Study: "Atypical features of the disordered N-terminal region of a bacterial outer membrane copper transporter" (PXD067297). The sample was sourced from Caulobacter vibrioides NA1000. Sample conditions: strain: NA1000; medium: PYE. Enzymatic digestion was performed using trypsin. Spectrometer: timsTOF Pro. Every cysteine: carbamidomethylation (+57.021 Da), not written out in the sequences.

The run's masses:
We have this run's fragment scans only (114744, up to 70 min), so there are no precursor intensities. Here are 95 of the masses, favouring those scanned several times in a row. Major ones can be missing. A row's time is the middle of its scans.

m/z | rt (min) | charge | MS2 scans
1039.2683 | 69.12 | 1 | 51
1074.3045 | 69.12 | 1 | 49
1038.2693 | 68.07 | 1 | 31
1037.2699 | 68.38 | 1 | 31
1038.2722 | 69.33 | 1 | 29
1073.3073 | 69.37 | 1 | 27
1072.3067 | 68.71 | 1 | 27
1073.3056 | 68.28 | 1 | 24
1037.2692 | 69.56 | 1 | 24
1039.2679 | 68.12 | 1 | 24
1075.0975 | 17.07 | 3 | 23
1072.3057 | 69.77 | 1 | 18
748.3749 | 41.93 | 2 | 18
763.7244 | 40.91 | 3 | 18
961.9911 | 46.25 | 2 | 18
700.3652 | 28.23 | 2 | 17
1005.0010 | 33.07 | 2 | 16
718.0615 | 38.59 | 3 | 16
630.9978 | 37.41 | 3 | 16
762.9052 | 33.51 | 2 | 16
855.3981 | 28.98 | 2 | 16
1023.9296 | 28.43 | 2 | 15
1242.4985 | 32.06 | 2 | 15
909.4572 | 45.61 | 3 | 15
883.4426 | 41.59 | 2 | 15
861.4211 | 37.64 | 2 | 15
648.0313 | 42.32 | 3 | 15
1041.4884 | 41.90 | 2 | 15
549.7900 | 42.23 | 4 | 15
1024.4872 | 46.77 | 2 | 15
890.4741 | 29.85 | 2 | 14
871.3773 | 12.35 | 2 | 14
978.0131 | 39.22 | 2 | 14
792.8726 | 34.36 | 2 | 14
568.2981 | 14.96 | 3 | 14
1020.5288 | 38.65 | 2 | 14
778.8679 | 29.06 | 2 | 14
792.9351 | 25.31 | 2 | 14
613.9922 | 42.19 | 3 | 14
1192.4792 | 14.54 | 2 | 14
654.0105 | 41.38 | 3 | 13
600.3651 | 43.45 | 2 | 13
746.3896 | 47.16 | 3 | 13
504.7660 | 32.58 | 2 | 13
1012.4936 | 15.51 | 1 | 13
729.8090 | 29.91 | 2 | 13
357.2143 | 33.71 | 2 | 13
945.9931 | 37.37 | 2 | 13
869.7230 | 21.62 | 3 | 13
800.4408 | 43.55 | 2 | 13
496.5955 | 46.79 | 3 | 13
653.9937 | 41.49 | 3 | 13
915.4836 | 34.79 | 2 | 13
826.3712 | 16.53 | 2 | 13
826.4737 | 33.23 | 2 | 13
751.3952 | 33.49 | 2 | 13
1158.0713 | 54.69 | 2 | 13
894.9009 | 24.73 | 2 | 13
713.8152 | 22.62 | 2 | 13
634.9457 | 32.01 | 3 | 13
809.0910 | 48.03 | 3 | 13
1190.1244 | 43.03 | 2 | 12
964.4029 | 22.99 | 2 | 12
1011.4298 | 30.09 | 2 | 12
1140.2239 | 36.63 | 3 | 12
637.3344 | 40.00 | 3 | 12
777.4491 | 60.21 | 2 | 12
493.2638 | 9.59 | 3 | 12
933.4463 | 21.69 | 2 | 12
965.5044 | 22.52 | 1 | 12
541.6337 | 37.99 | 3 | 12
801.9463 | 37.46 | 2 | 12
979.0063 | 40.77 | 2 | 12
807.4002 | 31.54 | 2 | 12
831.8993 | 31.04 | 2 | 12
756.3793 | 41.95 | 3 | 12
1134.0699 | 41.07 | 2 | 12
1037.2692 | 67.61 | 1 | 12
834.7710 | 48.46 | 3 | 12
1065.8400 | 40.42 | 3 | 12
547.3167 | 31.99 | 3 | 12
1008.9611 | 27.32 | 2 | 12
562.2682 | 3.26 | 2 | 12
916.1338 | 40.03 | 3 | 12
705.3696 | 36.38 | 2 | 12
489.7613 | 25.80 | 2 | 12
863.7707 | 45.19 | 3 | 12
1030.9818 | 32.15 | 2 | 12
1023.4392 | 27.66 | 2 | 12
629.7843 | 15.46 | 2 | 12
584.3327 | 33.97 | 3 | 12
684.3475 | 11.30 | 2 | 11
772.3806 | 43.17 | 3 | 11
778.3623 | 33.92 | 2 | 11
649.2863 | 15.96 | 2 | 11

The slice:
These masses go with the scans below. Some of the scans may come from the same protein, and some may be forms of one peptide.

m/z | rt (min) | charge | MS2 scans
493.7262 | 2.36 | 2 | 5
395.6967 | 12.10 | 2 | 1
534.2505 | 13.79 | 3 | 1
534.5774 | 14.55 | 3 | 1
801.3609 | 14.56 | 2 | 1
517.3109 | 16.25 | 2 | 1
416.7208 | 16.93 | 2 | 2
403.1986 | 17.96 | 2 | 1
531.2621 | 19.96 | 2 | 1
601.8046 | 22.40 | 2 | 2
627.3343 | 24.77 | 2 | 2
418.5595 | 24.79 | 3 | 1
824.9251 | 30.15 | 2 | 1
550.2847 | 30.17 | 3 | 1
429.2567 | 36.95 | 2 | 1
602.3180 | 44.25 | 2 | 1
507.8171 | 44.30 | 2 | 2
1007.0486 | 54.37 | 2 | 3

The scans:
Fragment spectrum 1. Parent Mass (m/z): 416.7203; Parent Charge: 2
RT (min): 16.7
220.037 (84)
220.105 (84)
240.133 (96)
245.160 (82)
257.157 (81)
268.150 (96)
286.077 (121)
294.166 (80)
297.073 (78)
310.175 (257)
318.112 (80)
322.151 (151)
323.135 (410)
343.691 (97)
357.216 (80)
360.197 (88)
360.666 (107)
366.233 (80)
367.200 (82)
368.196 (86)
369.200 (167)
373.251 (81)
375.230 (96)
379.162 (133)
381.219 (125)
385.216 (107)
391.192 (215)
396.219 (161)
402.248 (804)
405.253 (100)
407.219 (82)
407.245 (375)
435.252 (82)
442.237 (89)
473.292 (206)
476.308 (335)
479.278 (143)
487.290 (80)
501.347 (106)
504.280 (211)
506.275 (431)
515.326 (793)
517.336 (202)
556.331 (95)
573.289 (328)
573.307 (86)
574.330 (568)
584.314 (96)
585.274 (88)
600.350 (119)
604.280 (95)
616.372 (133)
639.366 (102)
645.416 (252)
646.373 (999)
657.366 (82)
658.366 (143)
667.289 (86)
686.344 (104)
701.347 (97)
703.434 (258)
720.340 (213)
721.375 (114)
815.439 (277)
Peak assignments: -
Putative IDs: unknown

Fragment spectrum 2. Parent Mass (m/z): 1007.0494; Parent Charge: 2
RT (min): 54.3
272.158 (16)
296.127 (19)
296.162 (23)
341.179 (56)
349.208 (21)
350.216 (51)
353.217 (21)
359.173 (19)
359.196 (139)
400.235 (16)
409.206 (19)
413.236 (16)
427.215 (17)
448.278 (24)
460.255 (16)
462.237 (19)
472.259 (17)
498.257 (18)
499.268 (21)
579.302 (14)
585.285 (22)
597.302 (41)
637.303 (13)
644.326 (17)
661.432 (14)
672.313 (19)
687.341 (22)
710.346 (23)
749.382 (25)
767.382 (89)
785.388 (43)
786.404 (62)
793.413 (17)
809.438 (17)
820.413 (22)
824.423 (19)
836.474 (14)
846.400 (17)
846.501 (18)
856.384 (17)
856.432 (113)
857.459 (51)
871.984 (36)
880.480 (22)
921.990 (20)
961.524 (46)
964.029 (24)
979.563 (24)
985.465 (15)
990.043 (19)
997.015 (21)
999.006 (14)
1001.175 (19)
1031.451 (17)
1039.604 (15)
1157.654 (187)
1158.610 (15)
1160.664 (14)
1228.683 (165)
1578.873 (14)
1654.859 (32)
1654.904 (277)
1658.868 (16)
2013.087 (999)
Peak assignments:
272.158  b3
341.179  b4-H2O
349.208  y3
359.196  b4
427.215  internal PESL
448.278  y4
585.285  b6
597.302  internal PVDWV
644.326  a7
672.313  b7
767.382  b8-H2O
785.388  b8
846.501  y7
856.432  b9
921.990  y17++
961.524  y8
1157.654  y10
1228.683  y11
1654.904  y15
2013.087  precursor
Putative IDs: {"VATSPESLAPVDWVLVTTK": "99%"}
From: 2-dehydropantoate 2-reductase (CC_0261, Q9ABG6)

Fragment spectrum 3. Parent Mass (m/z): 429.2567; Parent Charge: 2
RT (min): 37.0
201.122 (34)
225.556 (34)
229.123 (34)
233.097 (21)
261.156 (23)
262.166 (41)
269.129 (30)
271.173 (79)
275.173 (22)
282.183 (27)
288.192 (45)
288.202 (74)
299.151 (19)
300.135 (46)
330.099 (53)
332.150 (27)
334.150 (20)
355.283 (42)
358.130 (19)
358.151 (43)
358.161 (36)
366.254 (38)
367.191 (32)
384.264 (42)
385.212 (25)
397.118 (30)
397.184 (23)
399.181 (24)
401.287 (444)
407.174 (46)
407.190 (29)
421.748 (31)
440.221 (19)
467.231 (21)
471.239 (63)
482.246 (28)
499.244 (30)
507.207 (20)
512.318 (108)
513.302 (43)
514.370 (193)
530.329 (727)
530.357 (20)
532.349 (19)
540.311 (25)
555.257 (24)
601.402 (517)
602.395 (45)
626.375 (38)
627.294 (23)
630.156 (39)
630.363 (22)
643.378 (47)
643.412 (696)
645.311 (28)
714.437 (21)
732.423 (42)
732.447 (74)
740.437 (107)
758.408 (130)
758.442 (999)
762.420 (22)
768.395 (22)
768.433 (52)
Peak assignments:
271.173  y2-NH3
288.202  y2
358.161  internal DIE
384.264  y3-NH3
401.287  y3
512.318  y4-H2O
513.302  y4-NH3
530.329  y4
643.412  y5
740.437  y6-H2O
758.442  y6
Putative IDs: {"VDIELLR": "99%"}
From: CRP-family transcription regulator (CCNA_01478, A0A0H3C6P7)

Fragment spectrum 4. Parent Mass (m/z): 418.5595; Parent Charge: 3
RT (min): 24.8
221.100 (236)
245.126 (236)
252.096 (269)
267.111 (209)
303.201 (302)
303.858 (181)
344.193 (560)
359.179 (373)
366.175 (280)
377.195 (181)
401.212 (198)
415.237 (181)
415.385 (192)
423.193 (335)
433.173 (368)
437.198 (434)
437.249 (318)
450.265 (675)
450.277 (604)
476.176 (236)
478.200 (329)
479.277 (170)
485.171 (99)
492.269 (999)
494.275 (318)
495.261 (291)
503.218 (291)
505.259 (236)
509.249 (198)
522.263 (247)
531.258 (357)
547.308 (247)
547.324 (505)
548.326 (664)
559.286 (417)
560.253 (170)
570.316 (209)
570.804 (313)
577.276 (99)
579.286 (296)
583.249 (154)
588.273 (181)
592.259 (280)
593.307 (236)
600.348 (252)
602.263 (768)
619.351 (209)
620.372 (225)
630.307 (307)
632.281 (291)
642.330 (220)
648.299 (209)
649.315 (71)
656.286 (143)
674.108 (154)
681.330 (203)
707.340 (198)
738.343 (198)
Peak assignments:
303.201  y3
450.277  y4
492.269  y9++
547.324  y5
570.316  y11++
707.340  b7
Putative IDs: {"NGVEHVAPFVGK": "90%"}
From: 2-dehydropantoate 2-reductase (CC_0261, Q9ABG6)

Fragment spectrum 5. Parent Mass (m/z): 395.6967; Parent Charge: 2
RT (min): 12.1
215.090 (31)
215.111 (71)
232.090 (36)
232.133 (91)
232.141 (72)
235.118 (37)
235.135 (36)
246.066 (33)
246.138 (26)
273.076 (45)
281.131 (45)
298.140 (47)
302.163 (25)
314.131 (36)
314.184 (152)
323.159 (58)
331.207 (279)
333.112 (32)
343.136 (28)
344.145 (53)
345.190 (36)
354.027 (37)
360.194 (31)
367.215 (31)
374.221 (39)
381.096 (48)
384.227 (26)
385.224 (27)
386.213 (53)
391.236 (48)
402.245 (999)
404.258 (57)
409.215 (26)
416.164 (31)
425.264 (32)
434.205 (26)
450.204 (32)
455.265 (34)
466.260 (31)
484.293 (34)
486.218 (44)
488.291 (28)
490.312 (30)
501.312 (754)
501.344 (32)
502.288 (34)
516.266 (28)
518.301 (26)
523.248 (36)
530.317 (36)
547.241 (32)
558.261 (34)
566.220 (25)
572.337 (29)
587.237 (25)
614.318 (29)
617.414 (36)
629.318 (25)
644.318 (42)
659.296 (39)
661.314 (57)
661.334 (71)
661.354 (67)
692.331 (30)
Peak assignments:
215.111  y2-NH3
232.141  y2
314.184  y3-NH3
331.207  y3
385.224  y4-NH3
402.245  y4
484.293  y5-NH3
501.312  y5
644.318  y6-NH3
661.354  y6
Putative IDs: {"ECVAVGR": "99%"}
From: 2-dehydropantoate 2-reductase (CC_0261, Q9ABG6)

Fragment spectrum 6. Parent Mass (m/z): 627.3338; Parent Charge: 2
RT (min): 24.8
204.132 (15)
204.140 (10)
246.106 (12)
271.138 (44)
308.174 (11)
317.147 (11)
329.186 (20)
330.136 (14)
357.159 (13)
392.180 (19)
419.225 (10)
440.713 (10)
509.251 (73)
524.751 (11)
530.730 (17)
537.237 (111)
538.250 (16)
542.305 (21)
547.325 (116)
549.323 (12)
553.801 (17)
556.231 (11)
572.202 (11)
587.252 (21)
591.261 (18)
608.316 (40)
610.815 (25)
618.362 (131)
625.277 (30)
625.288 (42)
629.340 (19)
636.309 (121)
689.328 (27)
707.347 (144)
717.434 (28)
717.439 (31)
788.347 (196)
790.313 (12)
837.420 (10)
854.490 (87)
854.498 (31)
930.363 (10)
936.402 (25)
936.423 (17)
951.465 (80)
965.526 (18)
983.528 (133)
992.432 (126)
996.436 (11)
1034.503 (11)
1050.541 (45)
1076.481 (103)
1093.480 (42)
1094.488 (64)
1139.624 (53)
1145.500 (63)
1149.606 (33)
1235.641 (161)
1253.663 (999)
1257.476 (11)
Peak assignments:
204.132  y2
271.138  b3
308.174  internal HVA
537.237  b5
547.325  y5
608.316  a6
618.362  y6
636.309  b6
689.328  b7-H2O
707.347  b7
717.434  y7
854.490  y8
951.465  b9
965.526  y9-H2O
983.528  y9
1050.541  b10
1139.624  y11
1253.663  precursor
Putative IDs: {"NGVEHVAPFVGK": "99%"}
From: 2-dehydropantoate 2-reductase (CC_0261, Q9ABG6)
Probably mixed in: ASTGFYDYEAK (2+), giving b4 317.147, y6 788.347, y8 992.432, y9 1093.480

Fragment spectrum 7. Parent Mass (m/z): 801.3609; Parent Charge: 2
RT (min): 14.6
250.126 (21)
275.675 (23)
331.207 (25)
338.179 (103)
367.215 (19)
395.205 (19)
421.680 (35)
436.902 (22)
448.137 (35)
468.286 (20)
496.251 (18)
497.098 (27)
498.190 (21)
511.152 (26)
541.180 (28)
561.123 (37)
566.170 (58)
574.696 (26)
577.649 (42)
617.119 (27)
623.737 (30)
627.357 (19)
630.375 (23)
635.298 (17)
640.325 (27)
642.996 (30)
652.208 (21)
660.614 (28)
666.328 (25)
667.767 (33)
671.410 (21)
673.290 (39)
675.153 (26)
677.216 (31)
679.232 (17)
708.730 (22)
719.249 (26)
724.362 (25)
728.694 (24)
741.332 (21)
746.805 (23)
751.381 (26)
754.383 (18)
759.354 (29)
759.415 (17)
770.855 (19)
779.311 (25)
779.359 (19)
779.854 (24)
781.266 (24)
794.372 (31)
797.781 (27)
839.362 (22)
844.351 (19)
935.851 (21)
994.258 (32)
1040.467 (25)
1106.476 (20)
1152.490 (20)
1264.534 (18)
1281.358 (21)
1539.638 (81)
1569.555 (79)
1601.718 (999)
Peak assignments: -
Putative IDs: none found

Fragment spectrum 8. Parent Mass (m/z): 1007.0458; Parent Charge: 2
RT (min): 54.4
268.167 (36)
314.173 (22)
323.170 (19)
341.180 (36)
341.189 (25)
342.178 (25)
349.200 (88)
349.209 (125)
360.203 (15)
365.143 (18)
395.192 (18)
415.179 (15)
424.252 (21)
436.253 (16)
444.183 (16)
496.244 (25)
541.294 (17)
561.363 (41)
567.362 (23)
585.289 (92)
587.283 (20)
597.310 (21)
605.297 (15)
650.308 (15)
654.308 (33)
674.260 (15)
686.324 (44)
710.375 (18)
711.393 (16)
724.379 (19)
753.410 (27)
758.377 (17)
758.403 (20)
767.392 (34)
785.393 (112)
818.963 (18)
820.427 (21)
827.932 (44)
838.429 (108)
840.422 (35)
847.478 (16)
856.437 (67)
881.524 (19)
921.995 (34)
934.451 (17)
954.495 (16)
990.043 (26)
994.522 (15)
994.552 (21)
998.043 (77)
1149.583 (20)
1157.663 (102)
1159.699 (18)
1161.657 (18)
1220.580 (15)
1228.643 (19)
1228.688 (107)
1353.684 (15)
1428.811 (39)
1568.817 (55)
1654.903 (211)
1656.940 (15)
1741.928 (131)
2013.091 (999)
The same precursor as scan 2 and at about the same time. The peaks in common include that scan's b6, b8, b9, y3, y10, y11, y15 and y17++.
Peak assignments:
268.167  internal APV
341.180  b4-H2O
349.209  y3
561.363  y5
585.289  b6
654.308  b7-H2O
767.392  b8-H2O
785.393  b8
818.963  y15-H2O++
838.429  b9-H2O
856.437  b9
921.995  y17++
998.043  precursor-H2O++
1149.583  b12-H2O
1157.663  y10
1228.688  y11
1353.684  b13
1428.811  y13
1654.903  y15
1741.928  y16
2013.091  precursor
Putative IDs: {"VATSPESLAPVDWVLVTTK": "99%"}
From: 2-dehydropantoate 2-reductase (CC_0261, Q9ABG6)

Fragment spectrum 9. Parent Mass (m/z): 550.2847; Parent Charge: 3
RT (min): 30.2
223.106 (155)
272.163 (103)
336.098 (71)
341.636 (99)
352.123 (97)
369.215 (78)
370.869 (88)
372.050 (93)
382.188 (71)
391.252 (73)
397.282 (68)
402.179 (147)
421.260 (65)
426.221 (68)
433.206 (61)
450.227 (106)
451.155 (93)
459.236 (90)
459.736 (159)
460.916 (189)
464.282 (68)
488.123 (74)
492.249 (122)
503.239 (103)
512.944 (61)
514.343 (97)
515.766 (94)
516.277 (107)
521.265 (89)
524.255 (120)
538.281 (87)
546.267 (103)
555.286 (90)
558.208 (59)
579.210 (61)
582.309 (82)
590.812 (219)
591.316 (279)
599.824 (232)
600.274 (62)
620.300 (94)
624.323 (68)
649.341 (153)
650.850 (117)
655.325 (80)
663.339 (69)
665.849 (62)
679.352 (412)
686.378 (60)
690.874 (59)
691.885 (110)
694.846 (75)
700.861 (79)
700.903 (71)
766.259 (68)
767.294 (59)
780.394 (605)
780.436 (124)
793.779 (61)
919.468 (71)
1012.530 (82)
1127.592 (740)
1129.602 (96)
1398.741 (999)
Peak assignments:
223.106  a2
369.215  internal TVAP
382.188  y7-NH3++
426.221  b8-H2O++
433.206  b4-H2O
450.227  y8-H2O++
459.236  y8++
515.766  y9++
555.286  y10-H2O++
590.812  y11-H2O++
591.316  y11-NH3++
599.824  y11++
679.352  y6
690.874  y13-H2O++
780.394  y7
1012.530  y9-H2O
1127.592  y10
1398.741  y13
Putative IDs: {"SYTVAPLHTSAFQAR": "99%"}
From: O-antigen polymerase (CCNA_00164, A0A0H3C5B6)

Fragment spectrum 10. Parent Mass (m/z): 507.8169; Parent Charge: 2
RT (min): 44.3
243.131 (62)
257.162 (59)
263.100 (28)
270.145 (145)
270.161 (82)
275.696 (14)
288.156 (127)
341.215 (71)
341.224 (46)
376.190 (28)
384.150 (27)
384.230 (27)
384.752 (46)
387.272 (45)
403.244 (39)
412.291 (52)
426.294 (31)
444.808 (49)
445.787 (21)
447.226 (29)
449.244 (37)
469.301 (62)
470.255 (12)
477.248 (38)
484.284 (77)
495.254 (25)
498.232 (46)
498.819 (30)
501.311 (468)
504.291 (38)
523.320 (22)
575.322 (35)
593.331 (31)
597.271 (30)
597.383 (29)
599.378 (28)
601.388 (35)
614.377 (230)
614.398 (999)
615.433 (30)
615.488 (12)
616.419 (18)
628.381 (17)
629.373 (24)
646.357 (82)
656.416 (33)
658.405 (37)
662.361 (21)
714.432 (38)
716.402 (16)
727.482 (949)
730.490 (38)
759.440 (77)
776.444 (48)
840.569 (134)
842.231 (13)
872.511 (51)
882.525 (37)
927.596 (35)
Peak assignments:
257.162  y2-NH3
270.145  b3-H2O
288.156  b3
387.272  y3
484.284  y4-NH3
501.311  y4
614.398  y5
727.482  y6
840.569  y7
927.596  y8
Putative IDs: {"SSLILNLVR": "99%"}
From: O-antigen polymerase (CCNA_00164, A0A0H3C5B6)

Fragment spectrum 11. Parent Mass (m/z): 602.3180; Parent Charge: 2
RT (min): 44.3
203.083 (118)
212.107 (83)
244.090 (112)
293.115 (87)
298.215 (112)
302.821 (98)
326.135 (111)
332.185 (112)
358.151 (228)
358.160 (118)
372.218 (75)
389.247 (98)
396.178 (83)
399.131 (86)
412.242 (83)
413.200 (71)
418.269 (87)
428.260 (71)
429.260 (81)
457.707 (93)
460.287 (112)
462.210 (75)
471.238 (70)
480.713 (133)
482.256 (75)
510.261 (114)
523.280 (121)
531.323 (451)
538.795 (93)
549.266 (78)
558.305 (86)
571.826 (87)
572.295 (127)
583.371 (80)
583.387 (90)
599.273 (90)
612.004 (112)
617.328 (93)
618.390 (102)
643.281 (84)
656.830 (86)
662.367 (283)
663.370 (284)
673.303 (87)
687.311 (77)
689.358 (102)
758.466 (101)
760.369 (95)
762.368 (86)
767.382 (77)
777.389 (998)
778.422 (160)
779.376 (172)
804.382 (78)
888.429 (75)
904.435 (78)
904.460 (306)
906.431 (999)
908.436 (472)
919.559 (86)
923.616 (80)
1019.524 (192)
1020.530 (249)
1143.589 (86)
Peak assignments:
298.215  b3
358.160  internal LED
372.218  y3-NH3
389.247  y3
460.287  y4
510.261  y9++
531.323  y5
662.367  y6
760.369  y7-NH3
777.389  y7
888.429  y8-H2O
906.431  y8
1019.524  y9
Putative IDs: {"ALLEDMAALTR": "90%"}
From: CRP-family transcription regulator (CCNA_01478, A0A0H3C6P7)

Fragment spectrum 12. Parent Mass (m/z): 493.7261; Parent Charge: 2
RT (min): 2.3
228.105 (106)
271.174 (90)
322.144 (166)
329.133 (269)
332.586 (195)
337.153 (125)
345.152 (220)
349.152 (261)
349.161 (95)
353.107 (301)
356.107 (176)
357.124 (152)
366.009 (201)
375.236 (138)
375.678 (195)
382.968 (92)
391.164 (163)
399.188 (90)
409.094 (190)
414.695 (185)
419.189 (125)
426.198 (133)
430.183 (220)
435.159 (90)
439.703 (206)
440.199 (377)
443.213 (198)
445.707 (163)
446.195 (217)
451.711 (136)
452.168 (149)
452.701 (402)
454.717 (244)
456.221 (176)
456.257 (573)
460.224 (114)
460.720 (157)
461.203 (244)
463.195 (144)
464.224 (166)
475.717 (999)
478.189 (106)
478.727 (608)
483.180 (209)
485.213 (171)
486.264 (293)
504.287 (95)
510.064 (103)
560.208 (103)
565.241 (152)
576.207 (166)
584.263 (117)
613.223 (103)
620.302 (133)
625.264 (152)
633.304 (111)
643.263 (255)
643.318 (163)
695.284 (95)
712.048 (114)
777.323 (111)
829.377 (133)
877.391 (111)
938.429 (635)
Peak assignments: -
Putative IDs: no reliable match

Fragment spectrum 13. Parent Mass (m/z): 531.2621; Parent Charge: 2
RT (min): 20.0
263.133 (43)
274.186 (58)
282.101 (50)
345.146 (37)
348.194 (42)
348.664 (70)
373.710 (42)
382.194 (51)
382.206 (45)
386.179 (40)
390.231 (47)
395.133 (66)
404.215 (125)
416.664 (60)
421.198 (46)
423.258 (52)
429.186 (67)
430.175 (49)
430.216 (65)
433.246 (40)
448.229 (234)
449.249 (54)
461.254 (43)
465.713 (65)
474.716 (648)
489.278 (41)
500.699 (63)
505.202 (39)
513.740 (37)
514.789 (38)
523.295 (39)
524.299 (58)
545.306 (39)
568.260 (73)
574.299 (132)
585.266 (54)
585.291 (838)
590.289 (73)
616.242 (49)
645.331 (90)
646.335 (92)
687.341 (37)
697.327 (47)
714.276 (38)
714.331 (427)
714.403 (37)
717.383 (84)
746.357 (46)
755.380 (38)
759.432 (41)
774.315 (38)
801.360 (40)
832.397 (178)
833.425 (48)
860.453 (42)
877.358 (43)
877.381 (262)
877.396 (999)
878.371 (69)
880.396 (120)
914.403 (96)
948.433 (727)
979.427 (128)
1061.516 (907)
Peak assignments:
348.194  b3
348.664  y5-H2O++
430.175  internal YEH
430.216  y3-H2O
448.229  y3
465.713  y7-H2O++
474.716  y7++
568.260  y4-NH3
585.291  y4
714.331  y5
877.396  y6
948.433  y7
1061.516  precursor
Putative IDs: {"LAYEHWSR": "99%"}
From: O-antigen polymerase (CCNA_00164, A0A0H3C5B6)

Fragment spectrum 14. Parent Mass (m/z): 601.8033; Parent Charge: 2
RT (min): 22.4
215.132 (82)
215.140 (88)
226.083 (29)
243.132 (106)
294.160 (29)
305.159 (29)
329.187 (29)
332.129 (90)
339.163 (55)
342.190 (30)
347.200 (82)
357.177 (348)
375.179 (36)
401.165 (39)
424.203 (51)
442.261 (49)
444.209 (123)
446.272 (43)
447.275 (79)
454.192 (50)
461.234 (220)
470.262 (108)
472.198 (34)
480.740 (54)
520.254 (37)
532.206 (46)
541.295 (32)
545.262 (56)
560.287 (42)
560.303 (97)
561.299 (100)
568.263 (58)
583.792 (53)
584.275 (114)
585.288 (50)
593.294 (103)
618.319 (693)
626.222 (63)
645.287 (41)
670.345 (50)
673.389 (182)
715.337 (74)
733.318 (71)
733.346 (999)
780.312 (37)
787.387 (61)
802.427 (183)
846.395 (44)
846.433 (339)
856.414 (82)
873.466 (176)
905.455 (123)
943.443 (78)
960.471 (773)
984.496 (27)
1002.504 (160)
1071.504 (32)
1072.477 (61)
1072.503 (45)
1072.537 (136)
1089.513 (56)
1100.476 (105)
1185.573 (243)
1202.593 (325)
Peak assignments:
215.140  a2
243.132  b2
339.163  b3-H2O
347.200  y3
357.177  b3
401.165  internal LDGD
446.272  y4
470.262  b4
480.740  y9++
545.262  y10++
561.299  y5
568.263  b5-NH3
585.288  b5
593.294  precursor-NH3++
618.319  y6
715.337  y7-H2O
733.346  y7
846.433  y8
943.443  y9-NH3
960.471  y9
1071.504  y10-H2O
1089.513  y10
1202.593  precursor
Putative IDs: {"LENLDGDVATR": "99%"}
From: O-antigen polymerase (CCNA_00164, A0A0H3C5B6)

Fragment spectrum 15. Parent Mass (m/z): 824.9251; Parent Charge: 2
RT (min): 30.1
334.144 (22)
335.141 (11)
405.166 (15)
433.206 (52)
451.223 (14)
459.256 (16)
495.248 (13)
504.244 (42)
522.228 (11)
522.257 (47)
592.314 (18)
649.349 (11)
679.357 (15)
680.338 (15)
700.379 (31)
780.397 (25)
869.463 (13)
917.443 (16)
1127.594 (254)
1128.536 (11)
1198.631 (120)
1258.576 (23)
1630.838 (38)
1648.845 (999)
Same neutral mass as scan 9, in a different charge state and at about the same time. Shared peaks include scan 9's y6, y7 and y10.
Peak assignments:
334.144  b3-H2O
433.206  b4-H2O
451.223  b4
504.244  b5-H2O
522.257  b5
592.314  y5
649.349  y12++
679.357  y6
780.397  y7
869.463  b8
917.443  y8
1127.594  y10
1198.631  y11
1648.845  precursor
Putative IDs: {"SYTVAPLHTSAFQAR": "99%"}
From: O-antigen polymerase (CCNA_00164, A0A0H3C5B6)

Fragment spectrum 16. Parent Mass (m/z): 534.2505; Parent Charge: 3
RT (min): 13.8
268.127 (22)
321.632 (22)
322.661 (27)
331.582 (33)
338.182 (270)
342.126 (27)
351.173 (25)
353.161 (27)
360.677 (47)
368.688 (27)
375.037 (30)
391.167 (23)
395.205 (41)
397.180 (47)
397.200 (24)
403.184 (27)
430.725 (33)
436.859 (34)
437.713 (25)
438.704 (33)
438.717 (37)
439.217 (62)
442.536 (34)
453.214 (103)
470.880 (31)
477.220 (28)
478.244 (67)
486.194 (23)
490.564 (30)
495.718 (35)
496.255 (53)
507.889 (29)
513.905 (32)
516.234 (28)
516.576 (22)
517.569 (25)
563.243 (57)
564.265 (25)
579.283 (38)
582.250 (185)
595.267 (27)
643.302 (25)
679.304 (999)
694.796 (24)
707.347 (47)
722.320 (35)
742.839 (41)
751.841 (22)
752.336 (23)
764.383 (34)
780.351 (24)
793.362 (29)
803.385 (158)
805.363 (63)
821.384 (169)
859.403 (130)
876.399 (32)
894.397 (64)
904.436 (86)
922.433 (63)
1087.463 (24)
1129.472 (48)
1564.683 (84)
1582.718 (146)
Peak assignments:
338.182  y2
395.205  b4
397.180  internal GTHT
438.704  y8-H2O++
453.214  y3
478.244  b5-H2O
495.718  y9-H2O++
496.255  b5
582.250  y4
595.267  y11-NH3++
679.304  y5
707.347  b7
764.383  b8
780.351  y6
803.385  b9-H2O
821.384  b9
876.399  y8-H2O
894.397  y8
904.436  b10-H2O
922.433  b10
1087.463  y10-H2O
Putative IDs: {"VGTHTPNGGTPEDYR": "99%"}
From: CRP-family transcription regulator (CCNA_01478, A0A0H3C6P7)

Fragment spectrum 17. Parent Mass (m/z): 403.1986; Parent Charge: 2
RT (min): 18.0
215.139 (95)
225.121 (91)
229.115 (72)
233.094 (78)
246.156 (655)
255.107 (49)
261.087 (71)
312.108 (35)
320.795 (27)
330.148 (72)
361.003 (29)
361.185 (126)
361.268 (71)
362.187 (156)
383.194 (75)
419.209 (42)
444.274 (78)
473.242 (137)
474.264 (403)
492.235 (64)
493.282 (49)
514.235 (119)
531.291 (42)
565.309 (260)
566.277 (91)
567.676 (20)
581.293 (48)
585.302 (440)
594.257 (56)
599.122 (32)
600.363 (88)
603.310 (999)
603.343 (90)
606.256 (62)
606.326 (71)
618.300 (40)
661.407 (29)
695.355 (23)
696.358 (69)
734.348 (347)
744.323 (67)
Peak assignments:
229.115  internal LD
233.094  internal ME-CO
246.156  y2
261.087  internal ME
361.185  y3
474.264  y4
585.302  y5-H2O
603.310  y5
734.348  y6
Putative IDs: {"AMELDAR": "99%"}
From: 2-dehydropantoate 2-reductase (CC_0261, Q9ABG6)

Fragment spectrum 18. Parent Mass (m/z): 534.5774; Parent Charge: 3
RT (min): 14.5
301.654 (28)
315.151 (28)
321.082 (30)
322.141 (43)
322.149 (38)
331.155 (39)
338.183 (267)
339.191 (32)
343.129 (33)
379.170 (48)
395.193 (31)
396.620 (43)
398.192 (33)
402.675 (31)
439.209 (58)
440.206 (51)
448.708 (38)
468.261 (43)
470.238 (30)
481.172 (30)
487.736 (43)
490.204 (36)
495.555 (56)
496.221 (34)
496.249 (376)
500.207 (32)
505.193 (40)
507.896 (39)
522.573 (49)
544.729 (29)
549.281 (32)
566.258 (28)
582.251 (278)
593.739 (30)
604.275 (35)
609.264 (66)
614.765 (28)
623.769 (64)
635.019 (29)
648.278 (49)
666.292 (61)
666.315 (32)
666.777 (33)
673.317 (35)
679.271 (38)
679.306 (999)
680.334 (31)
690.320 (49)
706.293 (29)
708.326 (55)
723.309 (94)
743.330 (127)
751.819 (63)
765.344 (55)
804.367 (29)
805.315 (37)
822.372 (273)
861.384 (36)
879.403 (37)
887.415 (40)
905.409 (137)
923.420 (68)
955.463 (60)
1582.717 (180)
Relative to scan 16, the neutral mass is about 0.98 Da heavier. Recurring here: that scan's b5, y2, y4 and y5. Moved by the same mass: that scan's b7 to 708.326, b9 to 822.372, b10 to 923.420.
Peak assignments:
331.155  y5-H2O++
338.183  y2
496.249  b5
505.193  internal PEDY
544.729  y10-H2O++
566.258  b12-H2O++
582.251  y4
604.275  y11++
623.769  b13-H2O++
679.306  y5
680.334  a7
690.320  b7-H2O
708.326  b7
723.309  y13++
743.330  y14-NH3++
751.819  y14++
765.344  b8
804.367  b9-H2O
822.372  b9
905.409  b10-H2O
923.420  b10
Putative IDs: {"VGTHTPN(+0.98)GGTPEDYR": "98%"}
From: CRP-family transcription regulator (CCNA_01478, A0A0H3C6P7)

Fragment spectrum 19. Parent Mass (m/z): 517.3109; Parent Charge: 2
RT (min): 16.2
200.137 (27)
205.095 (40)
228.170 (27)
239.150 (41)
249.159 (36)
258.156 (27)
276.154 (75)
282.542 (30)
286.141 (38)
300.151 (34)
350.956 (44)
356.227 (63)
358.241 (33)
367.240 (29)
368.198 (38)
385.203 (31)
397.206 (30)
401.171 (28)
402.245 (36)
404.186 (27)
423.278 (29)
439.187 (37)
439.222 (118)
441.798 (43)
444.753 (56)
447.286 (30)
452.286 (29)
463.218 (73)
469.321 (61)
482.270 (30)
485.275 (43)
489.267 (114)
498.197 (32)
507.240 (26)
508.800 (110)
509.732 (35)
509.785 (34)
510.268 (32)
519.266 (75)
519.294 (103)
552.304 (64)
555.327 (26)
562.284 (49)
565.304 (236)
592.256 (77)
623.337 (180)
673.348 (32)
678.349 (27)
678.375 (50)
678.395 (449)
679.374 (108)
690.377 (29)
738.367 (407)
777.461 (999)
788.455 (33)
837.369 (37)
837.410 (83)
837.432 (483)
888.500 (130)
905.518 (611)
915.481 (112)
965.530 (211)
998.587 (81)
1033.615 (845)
Peak assignments:
239.150  b2-H2O
356.227  b3
402.245  y3
444.753  y7-NH3++
452.286  b4-NH3
469.321  b4
508.800  precursor-NH3++
565.304  y4
678.395  y5
777.461  y6
888.500  y7-NH3
905.518  y7
1033.615  precursor
Putative IDs: {"KQVIYQVR": "99%"}
From: O-antigen polymerase (CCNA_00164, A0A0H3C5B6)

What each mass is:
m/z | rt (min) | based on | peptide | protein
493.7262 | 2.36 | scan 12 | unassigned | -
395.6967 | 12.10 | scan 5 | ECVAVGR | CC_0261
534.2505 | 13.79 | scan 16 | VGTHTPNGGTPEDYR | CRP-family transcription regulator (A0A0H3C6P7)
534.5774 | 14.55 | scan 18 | VGTHTPN(+0.98)GGTPEDYR | CRP-family transcription regulator (A0A0H3C6P7)
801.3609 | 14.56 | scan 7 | unassigned | -
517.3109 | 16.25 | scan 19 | KQVIYQVR | O-antigen polymerase (A0A0H3C5B6)
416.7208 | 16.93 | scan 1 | unassigned | -
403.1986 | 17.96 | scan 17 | AMELDAR | CC_0261
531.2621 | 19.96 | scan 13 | LAYEHWSR | O-antigen polymerase (A0A0H3C5B6)
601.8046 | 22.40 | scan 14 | LENLDGDVATR | O-antigen polymerase (A0A0H3C5B6)
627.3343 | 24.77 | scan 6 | NGVEHVAPFVGK | CC_0261
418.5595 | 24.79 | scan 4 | NGVEHVAPFVGK | CC_0261
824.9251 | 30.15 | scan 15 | SYTVAPLHTSAFQAR | O-antigen polymerase (A0A0H3C5B6)
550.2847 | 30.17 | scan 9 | SYTVAPLHTSAFQAR | O-antigen polymerase (A0A0H3C5B6)
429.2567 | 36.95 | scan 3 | VDIELLR | CRP-family transcription regulator (A0A0H3C6P7)
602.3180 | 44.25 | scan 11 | ALLEDMAALTR | CRP-family transcription regulator (A0A0H3C6P7)
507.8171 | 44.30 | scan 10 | SSLILNLVR | O-antigen polymerase (A0A0H3C5B6)
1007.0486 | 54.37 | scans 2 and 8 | VATSPESLAPVDWVLVTTK | CC_0261

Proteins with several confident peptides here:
- Scans 2, 4, 5, 6, 8 and 17: 4 peptides of 2-dehydropantoate 2-reductase (CC_0261, Q9ABG6). These scans cover residues 54-72, 98-109, 210-216 and 254-260 of its 290 residues.
- Scans 3, 11, 16 and 18: 3 peptides of CRP-family transcription regulator (CCNA_01478, A0A0H3C6P7). These scans cover residues 11-25, 141-151 and 169-175 of its 248 residues.
- Scans 9, 10, 13, 14, 15 and 19: 5 peptides of O-antigen polymerase (CCNA_00164, A0A0H3C5B6). These scans cover residues 127-135, 307-317, 560-574, 577-584 and 591-598 of its 641 residues.